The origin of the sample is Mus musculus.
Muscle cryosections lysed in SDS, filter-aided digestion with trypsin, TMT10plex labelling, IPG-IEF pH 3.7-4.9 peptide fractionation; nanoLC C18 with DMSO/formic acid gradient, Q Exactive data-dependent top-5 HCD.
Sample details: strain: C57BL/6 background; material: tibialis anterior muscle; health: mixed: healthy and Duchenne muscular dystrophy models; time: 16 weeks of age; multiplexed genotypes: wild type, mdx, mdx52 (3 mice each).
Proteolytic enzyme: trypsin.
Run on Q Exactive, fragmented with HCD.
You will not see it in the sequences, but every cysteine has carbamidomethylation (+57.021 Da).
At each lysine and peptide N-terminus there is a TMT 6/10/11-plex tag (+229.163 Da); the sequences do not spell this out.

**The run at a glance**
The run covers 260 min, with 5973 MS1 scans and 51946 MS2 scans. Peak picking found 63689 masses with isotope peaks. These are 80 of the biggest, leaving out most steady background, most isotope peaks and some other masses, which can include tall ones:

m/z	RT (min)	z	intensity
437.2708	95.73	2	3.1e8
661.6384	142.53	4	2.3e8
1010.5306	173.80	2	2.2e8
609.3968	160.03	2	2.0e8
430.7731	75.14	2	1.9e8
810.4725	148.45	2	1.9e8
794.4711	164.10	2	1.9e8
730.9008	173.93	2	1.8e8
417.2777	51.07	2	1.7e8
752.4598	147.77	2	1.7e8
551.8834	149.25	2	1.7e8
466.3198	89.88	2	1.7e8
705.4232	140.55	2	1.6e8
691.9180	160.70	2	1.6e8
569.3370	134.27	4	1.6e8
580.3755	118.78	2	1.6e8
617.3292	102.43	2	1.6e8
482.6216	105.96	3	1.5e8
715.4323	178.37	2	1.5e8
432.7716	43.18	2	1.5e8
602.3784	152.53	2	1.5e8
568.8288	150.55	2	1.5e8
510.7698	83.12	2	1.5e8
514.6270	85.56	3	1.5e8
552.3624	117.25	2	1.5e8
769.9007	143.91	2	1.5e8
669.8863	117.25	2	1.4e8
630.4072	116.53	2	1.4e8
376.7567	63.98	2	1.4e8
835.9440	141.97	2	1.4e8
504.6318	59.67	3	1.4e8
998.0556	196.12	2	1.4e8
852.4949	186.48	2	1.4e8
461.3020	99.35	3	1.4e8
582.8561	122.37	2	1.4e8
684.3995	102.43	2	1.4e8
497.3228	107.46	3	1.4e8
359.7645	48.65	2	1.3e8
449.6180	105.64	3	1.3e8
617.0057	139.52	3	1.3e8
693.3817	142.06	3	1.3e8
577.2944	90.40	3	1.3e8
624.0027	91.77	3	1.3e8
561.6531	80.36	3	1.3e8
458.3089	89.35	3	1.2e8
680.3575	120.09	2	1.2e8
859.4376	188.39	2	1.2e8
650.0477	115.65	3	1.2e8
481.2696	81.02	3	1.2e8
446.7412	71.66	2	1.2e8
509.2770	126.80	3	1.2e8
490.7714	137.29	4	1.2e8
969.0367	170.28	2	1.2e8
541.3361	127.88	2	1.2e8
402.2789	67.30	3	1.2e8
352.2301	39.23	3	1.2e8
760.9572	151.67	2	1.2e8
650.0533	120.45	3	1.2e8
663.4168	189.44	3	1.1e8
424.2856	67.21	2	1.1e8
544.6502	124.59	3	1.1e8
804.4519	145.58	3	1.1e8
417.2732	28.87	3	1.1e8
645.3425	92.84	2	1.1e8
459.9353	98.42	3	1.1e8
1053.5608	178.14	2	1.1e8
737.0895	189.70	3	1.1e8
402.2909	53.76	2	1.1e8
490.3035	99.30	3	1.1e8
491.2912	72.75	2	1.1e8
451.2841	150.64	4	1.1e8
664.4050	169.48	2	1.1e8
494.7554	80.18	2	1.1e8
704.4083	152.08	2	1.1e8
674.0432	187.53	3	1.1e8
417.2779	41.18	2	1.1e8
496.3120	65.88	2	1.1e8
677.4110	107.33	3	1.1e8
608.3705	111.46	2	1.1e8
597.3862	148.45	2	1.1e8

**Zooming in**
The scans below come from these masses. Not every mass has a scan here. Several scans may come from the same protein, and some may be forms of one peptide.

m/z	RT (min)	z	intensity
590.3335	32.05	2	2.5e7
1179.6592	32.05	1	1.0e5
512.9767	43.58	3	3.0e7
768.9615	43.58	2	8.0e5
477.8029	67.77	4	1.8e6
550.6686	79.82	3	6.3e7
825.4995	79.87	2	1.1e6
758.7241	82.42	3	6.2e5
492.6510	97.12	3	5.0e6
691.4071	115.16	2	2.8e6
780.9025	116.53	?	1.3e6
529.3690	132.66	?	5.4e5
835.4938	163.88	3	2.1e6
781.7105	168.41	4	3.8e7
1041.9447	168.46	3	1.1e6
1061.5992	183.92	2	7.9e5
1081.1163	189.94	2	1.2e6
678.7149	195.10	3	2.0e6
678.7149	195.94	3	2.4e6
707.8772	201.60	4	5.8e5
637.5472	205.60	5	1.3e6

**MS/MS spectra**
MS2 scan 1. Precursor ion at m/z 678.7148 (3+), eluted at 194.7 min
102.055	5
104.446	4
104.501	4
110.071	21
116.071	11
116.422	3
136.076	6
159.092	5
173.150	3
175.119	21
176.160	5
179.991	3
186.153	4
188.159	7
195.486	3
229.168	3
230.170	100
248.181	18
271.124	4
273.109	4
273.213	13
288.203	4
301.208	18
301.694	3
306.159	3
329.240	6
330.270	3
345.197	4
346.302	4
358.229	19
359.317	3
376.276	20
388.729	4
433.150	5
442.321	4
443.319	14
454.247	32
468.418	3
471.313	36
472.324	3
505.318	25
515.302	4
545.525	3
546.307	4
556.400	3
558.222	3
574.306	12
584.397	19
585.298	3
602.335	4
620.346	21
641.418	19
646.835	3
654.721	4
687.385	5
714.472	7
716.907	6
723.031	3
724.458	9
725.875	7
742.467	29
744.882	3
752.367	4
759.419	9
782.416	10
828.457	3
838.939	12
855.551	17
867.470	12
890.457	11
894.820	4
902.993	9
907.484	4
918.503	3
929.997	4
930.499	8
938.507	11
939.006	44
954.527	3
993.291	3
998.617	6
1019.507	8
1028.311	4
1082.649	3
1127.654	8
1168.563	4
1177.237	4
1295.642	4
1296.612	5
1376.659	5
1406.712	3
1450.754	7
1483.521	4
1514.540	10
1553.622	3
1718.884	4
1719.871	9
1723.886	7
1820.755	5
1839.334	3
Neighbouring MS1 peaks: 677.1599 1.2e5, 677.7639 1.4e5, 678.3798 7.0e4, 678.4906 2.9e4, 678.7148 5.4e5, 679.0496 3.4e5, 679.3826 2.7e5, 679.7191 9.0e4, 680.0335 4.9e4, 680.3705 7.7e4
Peak annotations: 102.055 [Imm-E], 230.170 [intact tag], 273.109 [internal E(me)E], 273.213 [a1], 301.208 [b1], 358.229 [b2], 376.276 [y1], 388.729 [y4^2], 443.319 [a3], 454.247 [y5^2], 471.313 [b3], 472.324 [b3 M+1], 505.318 [y2], 556.400 [a4], 584.397 [b4], 602.335 [y3-H2O], 620.346 [y3], 641.418 [b5], 646.835 [y8^2], 714.472 [a6], 724.458 [b6-H2O], 725.875 [y10^2], 742.467 [b6], 759.419 [y4-NH3], 782.416 [y11^2], 855.551 [b7], 867.470 [y13^2], 890.457 [y5-NH3], 907.484 [y5], 998.617 [b8], 1019.507 [y6-NH3], 1127.654 [b9], 1450.754 [y10]
Candidate: AGLLGTLE(me)EMRDEK (prob. 85%); anything else (prob. 15%)
Source protein: Myosin-4 (Myh4, Q5SX39)

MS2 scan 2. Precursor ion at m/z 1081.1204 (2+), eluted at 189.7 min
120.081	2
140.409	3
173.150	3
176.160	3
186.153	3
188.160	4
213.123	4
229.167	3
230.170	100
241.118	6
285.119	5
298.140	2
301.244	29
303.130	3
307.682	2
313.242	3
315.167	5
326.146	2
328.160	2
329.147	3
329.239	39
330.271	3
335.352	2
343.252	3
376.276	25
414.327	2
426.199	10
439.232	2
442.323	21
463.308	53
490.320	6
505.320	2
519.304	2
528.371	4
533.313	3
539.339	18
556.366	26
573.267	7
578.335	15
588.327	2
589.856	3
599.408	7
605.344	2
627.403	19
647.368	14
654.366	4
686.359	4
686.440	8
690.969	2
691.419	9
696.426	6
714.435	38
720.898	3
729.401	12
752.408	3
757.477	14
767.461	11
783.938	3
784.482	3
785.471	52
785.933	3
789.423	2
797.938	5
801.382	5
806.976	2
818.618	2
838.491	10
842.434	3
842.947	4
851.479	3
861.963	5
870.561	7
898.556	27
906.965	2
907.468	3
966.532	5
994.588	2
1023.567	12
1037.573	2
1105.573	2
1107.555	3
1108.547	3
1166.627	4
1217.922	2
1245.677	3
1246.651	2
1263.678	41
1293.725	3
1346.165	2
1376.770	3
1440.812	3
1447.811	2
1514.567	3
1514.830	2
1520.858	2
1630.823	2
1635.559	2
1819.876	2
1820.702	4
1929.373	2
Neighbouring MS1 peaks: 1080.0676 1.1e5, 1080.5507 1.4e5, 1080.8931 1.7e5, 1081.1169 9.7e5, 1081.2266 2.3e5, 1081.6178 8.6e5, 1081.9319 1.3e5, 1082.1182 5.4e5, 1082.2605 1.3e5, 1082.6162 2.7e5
Peak annotations: 120.081 [Imm-F], 213.123 [internal PE(me)-CO], 230.170 [intact tag], 241.118 [internal PE(me)], 298.140 [internal PE(me)G], 301.244 [a1], 329.147 [internal E(me)GQ], 329.239 [b1], 376.276 [y1], 414.327 [a2], 426.199 [internal PE(me)GQ], 442.323 [b2], 463.308 [y2], 528.371 [a3], 539.339 [b3-NH3], 556.366 [b3], 573.267 [internal PE(me)GQF], 578.335 [y3], 599.408 [a4], 627.403 [b4], 686.359 [internal PE(me)GQFI], 686.440 [a5], 691.419 [y4], 696.426 [b5-H2O], 714.435 [b5], 757.477 [a6], 767.461 [b6-H2O], 785.471 [b6], 838.491 [y5], 870.561 [a7], 898.556 [b7], 1023.567 [y7], 1166.627 [y8], 1245.677 [y9-H2O], 1246.651 [y9-NH3], 1263.678 [y9], 1376.770 [y10], 1447.811 [y11]
Candidate: VLNASAIPE(me)GQFIDSK (prob. 90%)
Source protein: Myosin-4 (Myh4, Q5SX39) (or a close relative)

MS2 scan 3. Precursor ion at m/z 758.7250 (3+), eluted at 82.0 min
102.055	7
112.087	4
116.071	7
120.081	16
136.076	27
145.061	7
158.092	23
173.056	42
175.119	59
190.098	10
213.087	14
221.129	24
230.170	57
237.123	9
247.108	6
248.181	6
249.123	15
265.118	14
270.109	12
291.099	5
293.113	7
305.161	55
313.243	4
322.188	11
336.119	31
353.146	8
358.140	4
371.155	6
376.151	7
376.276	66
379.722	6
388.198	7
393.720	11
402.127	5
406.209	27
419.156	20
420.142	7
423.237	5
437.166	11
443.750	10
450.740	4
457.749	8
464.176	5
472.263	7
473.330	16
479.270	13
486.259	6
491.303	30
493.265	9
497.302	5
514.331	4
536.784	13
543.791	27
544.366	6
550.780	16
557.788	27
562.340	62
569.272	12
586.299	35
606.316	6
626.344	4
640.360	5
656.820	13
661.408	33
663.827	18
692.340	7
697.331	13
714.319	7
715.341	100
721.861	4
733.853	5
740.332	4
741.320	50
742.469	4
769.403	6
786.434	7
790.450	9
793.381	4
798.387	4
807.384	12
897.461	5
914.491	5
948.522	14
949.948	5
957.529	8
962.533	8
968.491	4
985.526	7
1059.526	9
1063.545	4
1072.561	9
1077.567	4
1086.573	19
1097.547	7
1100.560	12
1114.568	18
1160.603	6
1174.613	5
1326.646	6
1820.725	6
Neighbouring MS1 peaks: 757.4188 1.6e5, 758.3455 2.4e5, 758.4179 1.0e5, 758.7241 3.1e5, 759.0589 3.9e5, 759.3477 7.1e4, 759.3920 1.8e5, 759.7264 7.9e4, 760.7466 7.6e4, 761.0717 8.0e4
Peak annotations: nothing assigned
Candidate: no peptide assigned

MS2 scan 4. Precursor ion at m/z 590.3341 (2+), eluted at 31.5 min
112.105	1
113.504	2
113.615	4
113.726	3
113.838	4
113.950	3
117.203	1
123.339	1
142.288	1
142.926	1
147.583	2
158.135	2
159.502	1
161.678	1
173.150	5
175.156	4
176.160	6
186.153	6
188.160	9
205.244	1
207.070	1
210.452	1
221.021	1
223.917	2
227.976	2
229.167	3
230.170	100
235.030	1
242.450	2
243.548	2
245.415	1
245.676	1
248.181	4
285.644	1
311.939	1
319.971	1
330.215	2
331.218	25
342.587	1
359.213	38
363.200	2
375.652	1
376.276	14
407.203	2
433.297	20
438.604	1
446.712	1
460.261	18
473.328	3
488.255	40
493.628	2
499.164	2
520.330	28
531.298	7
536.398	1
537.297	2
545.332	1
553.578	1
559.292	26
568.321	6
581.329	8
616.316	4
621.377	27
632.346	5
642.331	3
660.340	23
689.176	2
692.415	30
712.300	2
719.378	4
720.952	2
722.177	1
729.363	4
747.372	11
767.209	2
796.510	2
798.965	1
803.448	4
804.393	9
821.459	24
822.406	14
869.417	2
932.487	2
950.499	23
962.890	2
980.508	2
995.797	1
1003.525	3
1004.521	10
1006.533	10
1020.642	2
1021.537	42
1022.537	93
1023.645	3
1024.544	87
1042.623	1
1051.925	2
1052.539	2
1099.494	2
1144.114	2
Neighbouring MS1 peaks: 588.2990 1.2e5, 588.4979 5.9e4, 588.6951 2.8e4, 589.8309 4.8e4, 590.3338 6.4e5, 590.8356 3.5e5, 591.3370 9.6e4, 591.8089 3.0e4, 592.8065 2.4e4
Peak annotations: 230.170 [intact tag], 331.218 [a1], 359.213 [b1], 376.276 [y1], 433.297 [y2], 460.261 [a2], 488.255 [b2], 520.330 [y3], 531.298 [a3], 559.292 [b3], 581.329 [precursor-H2O^2], 621.377 [y4], 632.346 [a4], 642.331 [b4-H2O], 660.340 [b4], 692.415 [y5], 719.378 [a5], 729.363 [b5-H2O], 747.372 [b5], 803.448 [y6-H2O], 804.393 [b6], 821.459 [y6]
Candidate: EEATSGK (prob. 99%)
Source protein: Myosin-4 (Myh4, Q5SX39) (or a close relative)

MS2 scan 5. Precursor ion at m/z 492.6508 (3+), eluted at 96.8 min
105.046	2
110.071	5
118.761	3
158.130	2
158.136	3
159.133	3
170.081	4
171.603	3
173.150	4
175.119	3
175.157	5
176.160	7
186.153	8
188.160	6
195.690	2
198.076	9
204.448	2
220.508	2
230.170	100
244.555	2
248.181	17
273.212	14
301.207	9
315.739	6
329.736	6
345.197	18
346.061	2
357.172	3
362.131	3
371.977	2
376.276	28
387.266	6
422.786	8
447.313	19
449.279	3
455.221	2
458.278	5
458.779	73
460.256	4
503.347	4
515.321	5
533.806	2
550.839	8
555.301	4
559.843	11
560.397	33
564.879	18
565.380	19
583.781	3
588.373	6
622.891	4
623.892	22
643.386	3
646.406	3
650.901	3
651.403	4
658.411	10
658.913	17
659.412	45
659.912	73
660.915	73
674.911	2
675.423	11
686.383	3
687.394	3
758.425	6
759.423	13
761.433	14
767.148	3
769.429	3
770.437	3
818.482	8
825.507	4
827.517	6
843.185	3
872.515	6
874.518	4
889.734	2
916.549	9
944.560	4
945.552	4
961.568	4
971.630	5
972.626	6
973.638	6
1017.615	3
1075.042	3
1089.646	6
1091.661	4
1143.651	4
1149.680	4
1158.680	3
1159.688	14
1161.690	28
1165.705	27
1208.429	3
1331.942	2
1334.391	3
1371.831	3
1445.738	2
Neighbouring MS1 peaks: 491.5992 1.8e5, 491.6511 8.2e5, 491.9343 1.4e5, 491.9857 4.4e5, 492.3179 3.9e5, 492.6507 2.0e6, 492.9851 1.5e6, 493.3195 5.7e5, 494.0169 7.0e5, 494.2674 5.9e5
Peak annotations: nothing assigned
Candidate: unknown

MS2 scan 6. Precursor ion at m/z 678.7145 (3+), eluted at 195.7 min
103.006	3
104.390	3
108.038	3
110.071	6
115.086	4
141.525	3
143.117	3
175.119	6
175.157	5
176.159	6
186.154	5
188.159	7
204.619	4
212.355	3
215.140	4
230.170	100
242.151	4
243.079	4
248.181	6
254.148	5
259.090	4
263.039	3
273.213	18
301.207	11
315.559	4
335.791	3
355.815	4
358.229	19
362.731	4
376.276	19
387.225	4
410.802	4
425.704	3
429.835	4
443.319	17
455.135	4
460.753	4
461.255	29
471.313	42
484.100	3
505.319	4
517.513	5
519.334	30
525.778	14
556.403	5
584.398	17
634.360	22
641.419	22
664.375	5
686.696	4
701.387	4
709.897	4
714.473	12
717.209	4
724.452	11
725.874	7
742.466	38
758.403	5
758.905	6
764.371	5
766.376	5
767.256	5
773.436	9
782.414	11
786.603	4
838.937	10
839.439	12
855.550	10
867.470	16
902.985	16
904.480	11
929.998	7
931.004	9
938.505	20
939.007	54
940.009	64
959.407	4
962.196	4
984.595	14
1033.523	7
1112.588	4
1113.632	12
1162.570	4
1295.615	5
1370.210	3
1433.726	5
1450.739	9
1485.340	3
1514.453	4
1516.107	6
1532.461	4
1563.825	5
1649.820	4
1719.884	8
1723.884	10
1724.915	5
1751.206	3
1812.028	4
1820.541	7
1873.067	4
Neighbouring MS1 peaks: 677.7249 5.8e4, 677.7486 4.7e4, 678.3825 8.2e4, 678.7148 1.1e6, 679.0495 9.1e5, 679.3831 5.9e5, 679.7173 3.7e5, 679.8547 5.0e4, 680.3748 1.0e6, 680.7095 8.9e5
Same precursor as scan 1. A modification may sit on another residue here, which would move the fragments between the two sites. The peaks in common include that scan's b5, b6, b7, y1, y10, y10^2, y11^2 and y13^2.
Peak annotations: 215.140 [internal TL], 230.170 [intact tag], 259.090 [internal EE], 273.213 [a1], 301.207 [b1], 358.229 [b2], 376.276 [y1], 387.225 [y4-NH3^2], 443.319 [a3], 461.255 [y5^2], 471.313 [b3], 519.334 [y2], 525.778 [y6^2], 556.403 [a4], 584.398 [b4], 634.360 [y3], 641.419 [b5], 714.473 [a6], 724.452 [b6-H2O], 725.874 [y10^2], 742.466 [b6], 758.403 [b12^2], 758.905 [b12^2 M+1], 773.436 [y4-NH3], 782.414 [y11^2], 855.550 [b7], 867.470 [y13^2], 904.480 [y5-NH3], 984.595 [b8], 1033.523 [y6-NH3], 1113.632 [b9], 1162.570 [y7-NH3], 1433.726 [y10-NH3], 1450.739 [y10], 1563.825 [y11]
Candidate: AGLLGTLEEMRDE(me)K (prob. 90%)
Source protein: Myosin-4 (Myh4, Q5SX39)

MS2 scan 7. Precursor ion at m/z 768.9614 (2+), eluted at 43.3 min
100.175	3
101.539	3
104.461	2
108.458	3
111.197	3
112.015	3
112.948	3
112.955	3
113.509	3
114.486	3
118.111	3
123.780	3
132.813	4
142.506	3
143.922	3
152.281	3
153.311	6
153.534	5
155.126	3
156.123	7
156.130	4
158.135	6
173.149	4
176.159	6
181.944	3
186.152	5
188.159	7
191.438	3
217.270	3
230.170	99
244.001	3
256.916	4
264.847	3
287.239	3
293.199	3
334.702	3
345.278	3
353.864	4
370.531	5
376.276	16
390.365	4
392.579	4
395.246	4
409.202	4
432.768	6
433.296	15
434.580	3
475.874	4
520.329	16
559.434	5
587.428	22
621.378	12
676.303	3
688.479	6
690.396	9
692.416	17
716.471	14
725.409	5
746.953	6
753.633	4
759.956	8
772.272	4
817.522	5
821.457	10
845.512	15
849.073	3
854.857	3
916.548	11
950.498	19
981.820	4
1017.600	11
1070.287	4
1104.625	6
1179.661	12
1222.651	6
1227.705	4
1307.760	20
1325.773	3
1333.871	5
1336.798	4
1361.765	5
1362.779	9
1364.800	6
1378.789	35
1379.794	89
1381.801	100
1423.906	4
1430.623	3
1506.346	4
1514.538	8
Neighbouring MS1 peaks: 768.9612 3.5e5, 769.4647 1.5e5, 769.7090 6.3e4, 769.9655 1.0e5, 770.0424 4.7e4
Compared with scan 4, the neutral mass is about 357.25 Da heavier. Recurring here: that scan's y1, y2, y3, y4, y5 and y6. Shifted by that mass: that scan's b1 to 716.471 (b2 here), b2 to 845.512 (b3 here), b3 to 916.548 (b4 here), b4 to 1017.600 (b5 here), b5 to 1104.625 (b6 here).
Peak annotations: 230.170 [intact tag], 376.276 [y1], 433.296 [y2], 520.329 [y3], 559.434 [a1], 587.428 [b1], 621.378 [y4], 688.479 [a2], 692.416 [y5], 716.471 [b2], 759.956 [precursor-H2O^2], 817.522 [a3], 821.457 [y6], 845.512 [b3], 916.548 [b4], 950.498 [y7], 1017.600 [b5], 1104.625 [b6]
Candidate: KEEATSGK (prob. 99%)
Source protein: Myosin-4 (Myh4, Q5SX39) (or a close relative)

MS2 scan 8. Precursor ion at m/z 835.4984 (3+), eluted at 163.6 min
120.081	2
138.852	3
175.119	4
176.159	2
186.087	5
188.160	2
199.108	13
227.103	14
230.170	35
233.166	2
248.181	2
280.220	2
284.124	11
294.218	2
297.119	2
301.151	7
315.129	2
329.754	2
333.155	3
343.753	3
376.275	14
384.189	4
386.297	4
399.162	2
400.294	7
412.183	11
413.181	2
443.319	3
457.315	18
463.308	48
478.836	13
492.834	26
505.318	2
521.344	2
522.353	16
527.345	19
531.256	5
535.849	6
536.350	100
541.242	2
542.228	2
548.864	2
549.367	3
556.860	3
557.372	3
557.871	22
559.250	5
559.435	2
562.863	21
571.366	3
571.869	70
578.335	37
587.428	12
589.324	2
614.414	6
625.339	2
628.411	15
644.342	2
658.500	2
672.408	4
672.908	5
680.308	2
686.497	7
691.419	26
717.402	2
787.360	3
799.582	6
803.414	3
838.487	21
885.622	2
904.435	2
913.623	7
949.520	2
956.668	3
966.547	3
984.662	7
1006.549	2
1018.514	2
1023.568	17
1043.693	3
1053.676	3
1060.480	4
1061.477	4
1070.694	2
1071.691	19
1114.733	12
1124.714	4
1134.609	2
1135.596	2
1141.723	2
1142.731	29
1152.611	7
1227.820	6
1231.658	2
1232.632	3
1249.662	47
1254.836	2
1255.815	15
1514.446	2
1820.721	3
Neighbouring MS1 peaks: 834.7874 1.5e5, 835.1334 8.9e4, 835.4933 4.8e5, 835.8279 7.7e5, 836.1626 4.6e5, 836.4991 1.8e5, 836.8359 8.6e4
Against scan 2, this peptide measures about 343.25 Da heavier. Shared peaks include that scan's y1, y2, y3, y4, y5 and y7.
Peak annotations: 120.081 [Imm-F], 186.087 [internal NA], 199.108 [internal PE-CO], 227.103 [internal PE], 230.170 [intact tag], 284.124 [internal PEG], 294.218 [b1^2], 297.119 [internal EGQ-H2O], 315.129 [internal EGQ], 333.155 [internal GQF], 343.753 [b2^2], 376.275 [y1], 400.294 [b3^2], 412.183 [internal PEGQ], 413.181 [internal PEGQ M+1], 457.315 [b4^2], 463.308 [y2], 492.834 [b5^2], 527.345 [b6-H2O^2], 536.350 [b6^2], 559.250 [internal PEGQF], 559.435 [a1], 562.863 [b7-H2O^2], 571.869 [b7^2], 578.335 [y3], 587.428 [b1], 625.339 [y9^2], 628.411 [b8^2], 658.500 [a2], 686.497 [b2], 691.419 [y4], 717.402 [y11^2], 799.582 [b3], 838.487 [y5], 885.622 [a4], 913.623 [b4], 949.520 [y6-NH3], 956.668 [a5], 966.547 [y6], 984.662 [b5], 1006.549 [y7-NH3], 1023.568 [y7], 1043.693 [a6], 1053.676 [b6-H2O], 1071.691 [b6], 1114.733 [a7], 1124.714 [b7-H2O], 1134.609 [y8-H2O], 1135.596 [y8-H2O M+1], 1142.731 [b7], 1152.611 [y8], 1227.820 [a8], 1231.658 [y9-H2O], 1232.632 [y9-NH3], 1249.662 [y9], 1255.815 [b8]
Candidate: KVLNASAIPEGQFIDSK (prob. 99%)
Source protein: Myosin-4 (Myh4, Q5SX39) (or a close relative)

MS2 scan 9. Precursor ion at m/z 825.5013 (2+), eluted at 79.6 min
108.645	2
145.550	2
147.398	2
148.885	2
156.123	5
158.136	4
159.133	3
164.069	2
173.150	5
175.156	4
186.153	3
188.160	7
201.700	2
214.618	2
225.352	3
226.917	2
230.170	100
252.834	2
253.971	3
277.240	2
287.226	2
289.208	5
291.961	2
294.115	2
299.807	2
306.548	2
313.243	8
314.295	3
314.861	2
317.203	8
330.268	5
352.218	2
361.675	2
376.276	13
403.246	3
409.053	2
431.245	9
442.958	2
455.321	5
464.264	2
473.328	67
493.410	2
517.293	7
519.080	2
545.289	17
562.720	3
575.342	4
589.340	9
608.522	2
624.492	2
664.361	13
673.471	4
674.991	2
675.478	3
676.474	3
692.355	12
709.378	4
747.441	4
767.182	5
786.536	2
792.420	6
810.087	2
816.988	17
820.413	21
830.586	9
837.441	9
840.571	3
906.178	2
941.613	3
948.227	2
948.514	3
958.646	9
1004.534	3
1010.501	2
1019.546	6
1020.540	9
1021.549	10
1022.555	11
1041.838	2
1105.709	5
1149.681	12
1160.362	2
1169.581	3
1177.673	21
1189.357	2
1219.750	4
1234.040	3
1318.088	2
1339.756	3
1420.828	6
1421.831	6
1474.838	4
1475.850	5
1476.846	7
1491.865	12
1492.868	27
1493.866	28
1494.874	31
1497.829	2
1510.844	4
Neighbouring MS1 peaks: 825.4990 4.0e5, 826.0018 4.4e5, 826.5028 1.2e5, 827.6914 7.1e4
Peak annotations: 230.170 [intact tag], 289.208 [a1], 317.203 [b1], 376.276 [y1], 403.246 [a2], 431.245 [b2], 455.321 [y2-H2O], 473.328 [y2], 517.293 [a3], 545.289 [b3], 589.340 [b6^2], 664.361 [a4], 692.355 [b4], 747.441 [internal NFQK], 792.420 [a5], 816.988 [precursor-NH3^2], 820.413 [b5], 830.586 [y3], 941.613 [y4-NH3], 958.646 [y4], 1105.709 [y5], 1149.681 [a6], 1177.673 [b6], 1219.750 [y6]
Candidate: SNNFQKPK (prob. 99%)
Source protein: Myosin-4 (Myh4, Q5SX39) (or a close relative)

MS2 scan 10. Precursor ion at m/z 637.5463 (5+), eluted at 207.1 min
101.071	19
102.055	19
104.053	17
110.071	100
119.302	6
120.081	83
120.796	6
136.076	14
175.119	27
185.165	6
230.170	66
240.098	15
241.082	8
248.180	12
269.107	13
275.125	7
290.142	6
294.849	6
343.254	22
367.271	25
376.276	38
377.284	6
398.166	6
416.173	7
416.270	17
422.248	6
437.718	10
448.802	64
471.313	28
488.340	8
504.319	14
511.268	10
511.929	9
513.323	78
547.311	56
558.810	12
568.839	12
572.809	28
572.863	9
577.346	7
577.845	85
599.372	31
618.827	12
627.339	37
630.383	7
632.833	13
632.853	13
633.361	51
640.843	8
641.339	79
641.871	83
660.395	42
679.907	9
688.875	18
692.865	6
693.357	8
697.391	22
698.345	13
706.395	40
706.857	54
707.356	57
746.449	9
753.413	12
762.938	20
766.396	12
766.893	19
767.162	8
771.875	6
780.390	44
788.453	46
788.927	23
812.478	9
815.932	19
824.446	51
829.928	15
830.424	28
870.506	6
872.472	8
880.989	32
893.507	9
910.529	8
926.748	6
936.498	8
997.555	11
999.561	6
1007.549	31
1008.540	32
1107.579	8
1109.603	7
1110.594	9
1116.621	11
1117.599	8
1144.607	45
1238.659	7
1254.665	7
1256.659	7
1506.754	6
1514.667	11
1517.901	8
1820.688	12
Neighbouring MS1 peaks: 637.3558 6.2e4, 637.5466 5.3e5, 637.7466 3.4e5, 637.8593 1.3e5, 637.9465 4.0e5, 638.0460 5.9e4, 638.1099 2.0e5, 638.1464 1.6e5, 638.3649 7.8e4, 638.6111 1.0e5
Peak annotations: 101.071 [Imm-Q], 102.055 [Imm-E], 104.053 [Imm-M], 110.071 [Imm-H], 120.081 [Imm-F], 136.076 [Imm-Y], 230.170 [intact tag], 269.107 [internal HM], 275.125 [internal HH], 343.254 [b1], 367.271 [y2^2], 376.276 [y1], 377.284 [y1 M+1], 416.173 [internal HMF], 448.802 [y3^2], 471.313 [b2], 504.319 [y4-H2O^2], 513.323 [y4^2], 568.839 [y5-H2O^2], 572.809 [b7^2], 577.845 [y5^2], 599.372 [b3], 633.361 [y6-NH3^2], 641.339 [b8^2], 641.871 [y6^2], 697.391 [y7-H2O^2], 698.345 [b9-NH3^2], 706.395 [y7^2], 706.857 [b9^2], 707.356 [b9^2 M+1], 762.938 [y8^2], 771.875 [b10-NH3^2], 780.390 [b10^2], 812.478 [y9^2], 829.928 [b11^2], 830.424 [b11^2 M+1], 893.507 [b5], 1007.549 [b6], 1008.540 [b6 M+1], 1116.621 [a7], 1144.607 [b7]
Candidate: LQQFFNHHMFVLEQEEYKK via the M+1 peak (prob. 90%)
Source protein: Myosin-4 (Myh4, Q5SX39) (or a close relative)

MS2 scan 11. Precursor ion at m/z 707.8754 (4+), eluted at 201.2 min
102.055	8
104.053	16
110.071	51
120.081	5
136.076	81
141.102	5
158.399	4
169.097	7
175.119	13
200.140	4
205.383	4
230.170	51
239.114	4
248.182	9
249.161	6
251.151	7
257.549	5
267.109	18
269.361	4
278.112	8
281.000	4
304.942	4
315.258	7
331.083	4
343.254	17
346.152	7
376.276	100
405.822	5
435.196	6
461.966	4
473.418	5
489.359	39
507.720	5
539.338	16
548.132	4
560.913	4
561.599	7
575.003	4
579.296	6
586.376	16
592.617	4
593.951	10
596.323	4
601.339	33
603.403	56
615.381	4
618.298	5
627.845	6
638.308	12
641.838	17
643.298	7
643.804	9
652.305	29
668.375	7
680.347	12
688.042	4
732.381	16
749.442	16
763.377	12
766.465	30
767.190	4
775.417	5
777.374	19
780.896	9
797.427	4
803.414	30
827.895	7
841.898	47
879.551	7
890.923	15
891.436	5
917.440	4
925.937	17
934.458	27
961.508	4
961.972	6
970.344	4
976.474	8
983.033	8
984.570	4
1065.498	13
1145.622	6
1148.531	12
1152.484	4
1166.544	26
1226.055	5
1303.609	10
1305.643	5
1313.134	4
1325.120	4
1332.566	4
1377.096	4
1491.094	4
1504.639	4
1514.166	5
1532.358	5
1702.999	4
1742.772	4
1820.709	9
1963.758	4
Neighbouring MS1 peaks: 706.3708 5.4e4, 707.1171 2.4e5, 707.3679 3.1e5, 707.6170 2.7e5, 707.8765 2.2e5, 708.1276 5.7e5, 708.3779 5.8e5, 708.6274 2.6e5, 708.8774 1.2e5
Peak annotations: 102.055 [Imm-E], 104.053 [Imm-M], 110.071 [Imm-H], 136.076 [Imm-Y], 141.102 [internal PA-CO], 169.097 [internal PA], 230.170 [intact tag], 239.114 [internal TH], 251.151 [internal HL], 267.109 [internal HE], 278.112 [internal YN], 315.258 [a1], 343.254 [b1], 376.276 [y1], 435.196 [internal HEPA], 489.359 [y2], 561.599 [b12^3], 586.376 [y3-NH3], 593.951 [b13^3], 601.339 [b3], 603.403 [y3], 643.298 [b9-H2O^2], 643.804 [b9-H2O^2 M+1], 652.305 [b9^2], 732.381 [b4], 749.442 [y4-NH3], 766.465 [y4], 775.417 [a5], 777.374 [b11^2], 803.414 [b5], 841.898 [b12^2], 879.551 [y5], 925.937 [b14^2], 934.458 [b6], 1065.498 [b7], 1148.531 [b8-H2O], 1166.544 [b8], 1303.609 [b9]
Candidate: IE(me)DMAMMTHLHEPAVLYNLK (prob. 70%); IED(me)MAMMTHLHEPAVLYNLK (prob. 20%)
Positional isomers that this scan does not fully resolve.
Source protein: Myosin-4 (Myh4, Q5SX39) (or a close relative)

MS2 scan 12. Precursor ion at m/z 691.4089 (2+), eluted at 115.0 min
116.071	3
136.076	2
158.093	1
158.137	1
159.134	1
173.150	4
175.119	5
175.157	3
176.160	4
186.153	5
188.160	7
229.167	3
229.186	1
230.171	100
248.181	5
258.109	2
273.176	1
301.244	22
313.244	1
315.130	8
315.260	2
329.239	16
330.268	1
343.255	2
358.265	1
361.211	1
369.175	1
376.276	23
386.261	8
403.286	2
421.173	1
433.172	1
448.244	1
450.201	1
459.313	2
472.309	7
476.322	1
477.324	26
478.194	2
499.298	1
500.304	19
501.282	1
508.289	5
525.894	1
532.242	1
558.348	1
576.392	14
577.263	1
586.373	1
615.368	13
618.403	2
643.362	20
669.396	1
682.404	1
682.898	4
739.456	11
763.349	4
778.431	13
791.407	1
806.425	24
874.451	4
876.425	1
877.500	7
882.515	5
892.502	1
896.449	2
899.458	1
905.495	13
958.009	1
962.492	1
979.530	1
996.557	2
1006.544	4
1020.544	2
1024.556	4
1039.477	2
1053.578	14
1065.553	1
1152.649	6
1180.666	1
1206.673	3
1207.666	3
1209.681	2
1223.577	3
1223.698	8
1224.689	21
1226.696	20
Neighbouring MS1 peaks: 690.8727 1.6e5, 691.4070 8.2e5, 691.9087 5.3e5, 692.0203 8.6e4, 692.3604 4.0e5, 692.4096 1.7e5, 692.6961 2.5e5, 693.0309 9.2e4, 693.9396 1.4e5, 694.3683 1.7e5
Peak annotations: 136.076 [Imm-Y], 230.171 [intact tag], 258.109 [internal NE(me)], 301.244 [a1], 315.130 [internal GNE(me)], 329.239 [b1], 358.265 [a2], 376.276 [y1], 386.261 [b2], 421.173 [internal NE(me)Y], 459.313 [y2-H2O], 472.309 [a3], 477.324 [y2], 478.194 [internal GNE(me)Y], 500.304 [b3], 576.392 [y3], 615.368 [a4], 643.362 [b4], 682.404 [precursor-H2O^2], 682.898 [precursor-NH3^2], 739.456 [y4], 778.431 [a5], 806.425 [b5], 877.500 [a6], 882.515 [y5], 905.495 [b6], 979.530 [y6-NH3], 996.557 [y6], 1006.544 [b7], 1053.578 [y7]
Candidate: VGNE(me)YVTK (prob. 90%)
Source protein: Myosin-4 (Myh4, Q5SX39) (or a close relative)

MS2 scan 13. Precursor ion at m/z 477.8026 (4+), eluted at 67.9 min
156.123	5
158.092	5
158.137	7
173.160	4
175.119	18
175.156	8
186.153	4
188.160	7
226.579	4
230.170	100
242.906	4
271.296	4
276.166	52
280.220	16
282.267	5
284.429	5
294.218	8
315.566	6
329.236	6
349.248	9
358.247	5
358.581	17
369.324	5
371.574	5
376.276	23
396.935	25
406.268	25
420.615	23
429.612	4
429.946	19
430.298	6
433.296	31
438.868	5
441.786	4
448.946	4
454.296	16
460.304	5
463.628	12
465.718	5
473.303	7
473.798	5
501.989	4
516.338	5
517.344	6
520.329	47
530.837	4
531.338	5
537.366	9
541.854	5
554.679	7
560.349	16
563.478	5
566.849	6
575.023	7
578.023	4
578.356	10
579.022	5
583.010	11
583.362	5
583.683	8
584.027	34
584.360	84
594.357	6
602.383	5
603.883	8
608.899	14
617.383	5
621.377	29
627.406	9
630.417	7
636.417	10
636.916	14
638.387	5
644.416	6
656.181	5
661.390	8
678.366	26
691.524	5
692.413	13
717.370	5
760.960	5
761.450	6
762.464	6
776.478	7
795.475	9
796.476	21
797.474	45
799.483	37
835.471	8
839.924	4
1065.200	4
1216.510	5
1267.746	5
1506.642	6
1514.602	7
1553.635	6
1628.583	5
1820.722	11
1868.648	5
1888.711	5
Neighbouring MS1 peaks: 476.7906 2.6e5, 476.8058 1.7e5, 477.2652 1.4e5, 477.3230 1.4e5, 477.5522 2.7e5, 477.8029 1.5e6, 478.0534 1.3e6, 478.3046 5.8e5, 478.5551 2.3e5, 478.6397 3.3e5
Relative to scan 7, this peptide measures about 371.27 Da heavier. Recurring here: that scan's y1, y2, y3, y4 and y5.
Peak annotations: 230.170 [intact tag], 294.218 [b1^2], 315.566 [b2^3], 358.581 [b3^3], 376.276 [y1], 406.268 [b4^3], 429.946 [b5^3], 433.296 [y2], 463.628 [b6^3], 473.303 [precursor-H2O^4], 520.329 [y3], 537.366 [b3^2], 608.899 [b4^2], 621.377 [y4], 644.416 [b5^2], 661.390 [y8^2], 692.413 [y5], 835.471 [y6]
Candidate: KKEE(me)ATSGK (prob. 85%); anything else (prob. 15%)
Source protein: Myosin-4 (Myh4, Q5SX39) (or a close relative)

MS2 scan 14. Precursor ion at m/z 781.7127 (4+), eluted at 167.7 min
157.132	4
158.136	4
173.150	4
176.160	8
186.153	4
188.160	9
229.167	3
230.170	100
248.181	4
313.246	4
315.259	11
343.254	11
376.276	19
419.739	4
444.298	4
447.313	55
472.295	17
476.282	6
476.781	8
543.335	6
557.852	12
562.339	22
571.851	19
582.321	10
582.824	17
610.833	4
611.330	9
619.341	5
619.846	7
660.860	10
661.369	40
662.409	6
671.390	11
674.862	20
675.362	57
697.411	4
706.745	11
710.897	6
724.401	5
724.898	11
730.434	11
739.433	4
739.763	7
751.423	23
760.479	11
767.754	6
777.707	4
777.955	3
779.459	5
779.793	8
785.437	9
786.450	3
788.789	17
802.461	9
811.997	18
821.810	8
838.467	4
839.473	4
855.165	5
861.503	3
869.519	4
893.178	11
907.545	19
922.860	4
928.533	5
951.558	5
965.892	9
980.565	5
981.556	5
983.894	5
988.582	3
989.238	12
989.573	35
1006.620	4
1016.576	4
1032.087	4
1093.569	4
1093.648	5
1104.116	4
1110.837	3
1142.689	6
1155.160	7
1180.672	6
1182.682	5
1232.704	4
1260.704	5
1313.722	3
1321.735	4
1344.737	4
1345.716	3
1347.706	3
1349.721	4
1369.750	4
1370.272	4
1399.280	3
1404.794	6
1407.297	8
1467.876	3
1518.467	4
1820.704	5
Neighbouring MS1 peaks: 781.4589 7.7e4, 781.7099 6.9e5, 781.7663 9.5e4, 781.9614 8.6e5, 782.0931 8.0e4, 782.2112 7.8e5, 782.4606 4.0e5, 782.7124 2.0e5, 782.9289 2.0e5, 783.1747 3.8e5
Peak annotations: nothing assigned
Candidate: no confident match

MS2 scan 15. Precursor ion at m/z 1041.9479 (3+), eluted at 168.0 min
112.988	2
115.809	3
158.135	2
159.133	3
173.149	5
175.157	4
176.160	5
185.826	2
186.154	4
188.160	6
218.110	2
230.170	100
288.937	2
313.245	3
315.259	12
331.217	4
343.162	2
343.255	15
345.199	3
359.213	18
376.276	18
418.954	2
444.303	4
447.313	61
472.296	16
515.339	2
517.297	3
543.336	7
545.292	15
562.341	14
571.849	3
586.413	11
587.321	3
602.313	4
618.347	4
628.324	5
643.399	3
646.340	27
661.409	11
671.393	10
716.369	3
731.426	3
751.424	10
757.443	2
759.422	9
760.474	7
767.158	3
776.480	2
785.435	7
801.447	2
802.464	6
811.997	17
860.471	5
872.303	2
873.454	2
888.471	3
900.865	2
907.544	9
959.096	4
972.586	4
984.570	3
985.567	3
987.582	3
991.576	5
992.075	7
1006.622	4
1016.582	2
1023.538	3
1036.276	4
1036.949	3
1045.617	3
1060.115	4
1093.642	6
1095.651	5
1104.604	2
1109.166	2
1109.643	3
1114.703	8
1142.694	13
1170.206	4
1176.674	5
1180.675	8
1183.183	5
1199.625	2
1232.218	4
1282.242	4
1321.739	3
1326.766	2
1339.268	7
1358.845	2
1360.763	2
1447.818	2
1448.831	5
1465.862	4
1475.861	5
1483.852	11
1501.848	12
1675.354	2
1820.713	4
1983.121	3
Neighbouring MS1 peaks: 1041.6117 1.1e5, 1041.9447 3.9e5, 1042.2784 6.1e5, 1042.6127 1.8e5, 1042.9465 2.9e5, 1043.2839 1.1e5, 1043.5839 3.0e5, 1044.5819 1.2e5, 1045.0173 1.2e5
Peak annotations: nothing assigned
Candidate: unassigned

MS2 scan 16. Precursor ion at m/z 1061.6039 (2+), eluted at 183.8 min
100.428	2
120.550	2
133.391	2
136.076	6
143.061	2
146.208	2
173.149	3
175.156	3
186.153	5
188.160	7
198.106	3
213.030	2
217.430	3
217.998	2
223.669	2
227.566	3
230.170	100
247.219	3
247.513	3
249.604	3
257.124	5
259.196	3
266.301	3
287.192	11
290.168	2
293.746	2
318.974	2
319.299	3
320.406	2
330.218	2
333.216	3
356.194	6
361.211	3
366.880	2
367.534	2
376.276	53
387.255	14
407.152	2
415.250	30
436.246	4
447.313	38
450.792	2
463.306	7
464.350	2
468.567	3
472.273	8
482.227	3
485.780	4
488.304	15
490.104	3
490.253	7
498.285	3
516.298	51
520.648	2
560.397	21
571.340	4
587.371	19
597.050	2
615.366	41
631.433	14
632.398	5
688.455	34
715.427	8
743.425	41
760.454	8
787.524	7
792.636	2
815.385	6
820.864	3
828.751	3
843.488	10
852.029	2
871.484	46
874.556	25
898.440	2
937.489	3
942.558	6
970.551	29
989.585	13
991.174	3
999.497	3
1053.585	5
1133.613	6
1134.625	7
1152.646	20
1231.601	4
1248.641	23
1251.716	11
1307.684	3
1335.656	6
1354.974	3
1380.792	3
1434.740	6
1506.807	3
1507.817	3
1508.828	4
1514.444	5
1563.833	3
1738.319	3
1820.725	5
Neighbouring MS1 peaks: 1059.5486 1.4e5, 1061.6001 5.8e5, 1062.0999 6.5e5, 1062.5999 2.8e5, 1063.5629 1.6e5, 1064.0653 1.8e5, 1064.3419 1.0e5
Peak annotations: 136.076 [Imm-Y], 230.170 [intact tag], 257.124 [internal QQ], 259.196 [a1], 287.192 [b1], 356.194 [internal VQQ], 376.276 [y1], 387.255 [a2], 415.250 [b2], 447.313 [y2], 488.304 [a3], 498.285 [b3-H2O], 516.298 [b3], 560.397 [y3], 587.371 [a4], 615.366 [b4], 631.433 [y4], 688.455 [y5], 715.427 [a5], 743.425 [b5], 787.524 [y6], 843.488 [a6], 871.484 [b6], 874.556 [y7], 942.558 [a7], 970.551 [b7], 989.585 [y8], 1133.613 [b8], 1134.625 [y9-H2O], 1152.646 [y9], 1248.641 [b9], 1251.716 [y10], 1434.740 [b11]
Candidate: GQTVQQVYN(deam)SVGALAK (prob. 99%)
Source protein: Myosin-4 (Myh4, Q5SX39) (or a close relative)

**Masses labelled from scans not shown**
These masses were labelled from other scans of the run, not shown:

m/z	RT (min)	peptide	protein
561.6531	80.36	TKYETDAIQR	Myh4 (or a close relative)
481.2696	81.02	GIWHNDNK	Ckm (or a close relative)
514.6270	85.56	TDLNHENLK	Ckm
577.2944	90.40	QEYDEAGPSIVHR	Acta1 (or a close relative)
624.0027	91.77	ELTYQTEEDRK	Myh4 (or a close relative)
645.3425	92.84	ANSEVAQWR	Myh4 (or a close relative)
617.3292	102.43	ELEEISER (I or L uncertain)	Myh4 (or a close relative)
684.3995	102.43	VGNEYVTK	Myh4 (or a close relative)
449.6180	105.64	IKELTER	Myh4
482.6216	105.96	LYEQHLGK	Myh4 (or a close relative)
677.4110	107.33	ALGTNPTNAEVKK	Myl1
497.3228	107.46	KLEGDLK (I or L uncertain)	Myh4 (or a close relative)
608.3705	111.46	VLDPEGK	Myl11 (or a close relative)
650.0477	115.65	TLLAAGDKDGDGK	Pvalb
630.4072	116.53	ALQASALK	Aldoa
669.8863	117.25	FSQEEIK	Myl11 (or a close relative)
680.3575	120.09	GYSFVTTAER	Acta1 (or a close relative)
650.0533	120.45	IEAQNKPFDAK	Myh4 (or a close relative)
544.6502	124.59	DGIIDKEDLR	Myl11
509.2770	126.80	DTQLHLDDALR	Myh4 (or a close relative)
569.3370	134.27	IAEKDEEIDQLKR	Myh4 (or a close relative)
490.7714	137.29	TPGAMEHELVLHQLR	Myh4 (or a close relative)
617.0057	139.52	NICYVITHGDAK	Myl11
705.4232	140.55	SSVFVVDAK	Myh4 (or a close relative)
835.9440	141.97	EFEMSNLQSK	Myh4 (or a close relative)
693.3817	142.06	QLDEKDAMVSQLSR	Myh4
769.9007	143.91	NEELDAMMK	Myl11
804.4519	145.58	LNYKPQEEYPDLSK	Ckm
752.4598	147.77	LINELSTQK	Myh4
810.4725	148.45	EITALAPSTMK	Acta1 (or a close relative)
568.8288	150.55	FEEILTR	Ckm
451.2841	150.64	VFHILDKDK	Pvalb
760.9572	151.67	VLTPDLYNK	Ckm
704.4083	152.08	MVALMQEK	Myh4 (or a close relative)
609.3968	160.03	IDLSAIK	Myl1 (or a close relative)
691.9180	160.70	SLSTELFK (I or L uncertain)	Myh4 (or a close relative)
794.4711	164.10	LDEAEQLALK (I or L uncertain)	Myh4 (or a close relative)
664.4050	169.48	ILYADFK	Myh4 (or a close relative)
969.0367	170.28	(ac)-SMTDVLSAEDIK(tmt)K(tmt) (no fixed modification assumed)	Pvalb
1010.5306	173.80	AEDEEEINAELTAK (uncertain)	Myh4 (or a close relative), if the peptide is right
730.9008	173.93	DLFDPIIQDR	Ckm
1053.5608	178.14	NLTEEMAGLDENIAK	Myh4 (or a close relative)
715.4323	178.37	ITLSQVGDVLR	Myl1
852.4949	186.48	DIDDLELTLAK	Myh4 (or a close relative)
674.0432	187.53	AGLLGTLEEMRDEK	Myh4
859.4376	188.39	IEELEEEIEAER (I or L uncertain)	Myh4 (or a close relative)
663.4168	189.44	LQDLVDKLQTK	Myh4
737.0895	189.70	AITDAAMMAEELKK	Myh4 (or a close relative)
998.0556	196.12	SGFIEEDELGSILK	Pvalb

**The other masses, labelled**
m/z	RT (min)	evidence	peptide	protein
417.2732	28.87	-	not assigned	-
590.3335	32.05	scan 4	EEATSGK	Myh4 (or a close relative)
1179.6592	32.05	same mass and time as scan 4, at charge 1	EEATSGK	Myh4 (or a close relative)
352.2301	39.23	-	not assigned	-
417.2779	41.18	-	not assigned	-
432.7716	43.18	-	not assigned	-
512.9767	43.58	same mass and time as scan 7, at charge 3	KEEATSGK	Myh4 (or a close relative)
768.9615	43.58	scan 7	KEEATSGK	Myh4 (or a close relative)
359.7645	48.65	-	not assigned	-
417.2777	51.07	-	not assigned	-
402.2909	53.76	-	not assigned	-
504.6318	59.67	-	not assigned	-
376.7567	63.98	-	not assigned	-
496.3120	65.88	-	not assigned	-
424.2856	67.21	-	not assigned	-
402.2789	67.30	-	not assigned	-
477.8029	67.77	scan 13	KKEE(me)ATSGK	Myh4 (or a close relative)
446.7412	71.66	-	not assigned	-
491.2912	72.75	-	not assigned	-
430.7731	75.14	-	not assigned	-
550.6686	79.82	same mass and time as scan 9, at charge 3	SNNFQKPK	Myh4 (or a close relative)
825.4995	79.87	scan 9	SNNFQKPK	Myh4 (or a close relative)
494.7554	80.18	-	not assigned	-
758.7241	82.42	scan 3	not assigned	-
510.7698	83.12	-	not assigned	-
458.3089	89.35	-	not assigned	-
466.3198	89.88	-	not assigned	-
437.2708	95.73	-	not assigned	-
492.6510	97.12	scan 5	not assigned	-
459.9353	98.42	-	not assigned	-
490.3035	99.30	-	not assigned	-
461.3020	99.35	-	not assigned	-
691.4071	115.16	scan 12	VGNE(me)YVTK	Myh4 (or a close relative)
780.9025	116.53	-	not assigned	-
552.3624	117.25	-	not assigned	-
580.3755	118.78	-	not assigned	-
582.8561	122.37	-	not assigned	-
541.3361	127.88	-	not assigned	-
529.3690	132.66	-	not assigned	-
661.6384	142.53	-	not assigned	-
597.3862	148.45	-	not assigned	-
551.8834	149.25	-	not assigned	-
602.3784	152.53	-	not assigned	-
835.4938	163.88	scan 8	KVLNASAIPEGQFIDSK	Myh4 (or a close relative)
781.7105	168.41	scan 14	not assigned	-
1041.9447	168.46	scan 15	not assigned	-
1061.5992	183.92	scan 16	GQTVQQVYN(deam)SVGALAK	Myh4 (or a close relative)
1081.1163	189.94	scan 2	VLNASAIPE(me)GQFIDSK	Myh4 (or a close relative)
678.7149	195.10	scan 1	AGLLGTLE(me)EMRDEK	Myh4
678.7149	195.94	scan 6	AGLLGTLEEMRDE(me)K	Myh4
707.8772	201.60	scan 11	IE(me)DMAMMTHLHEPAVLYNLK (site uncertain)	Myh4 (or a close relative)
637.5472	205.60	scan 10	LQQFFNHHMFVLEQEEYKK via the M+1 peak	Myh4 (or a close relative)

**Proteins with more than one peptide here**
- Scans 1, 2, 4, 6, 7, 8, 9, 10, 11, 12, 13 and 16: 11 peptides of Myosin-4 (Myh4, Q5SX39). These scans cover residues 88-107, 206-214, 409-432, 488-506, 563-570, 727-743 and 771-784 of its 1939 residues. 10 of the peptides could also come from a close relative.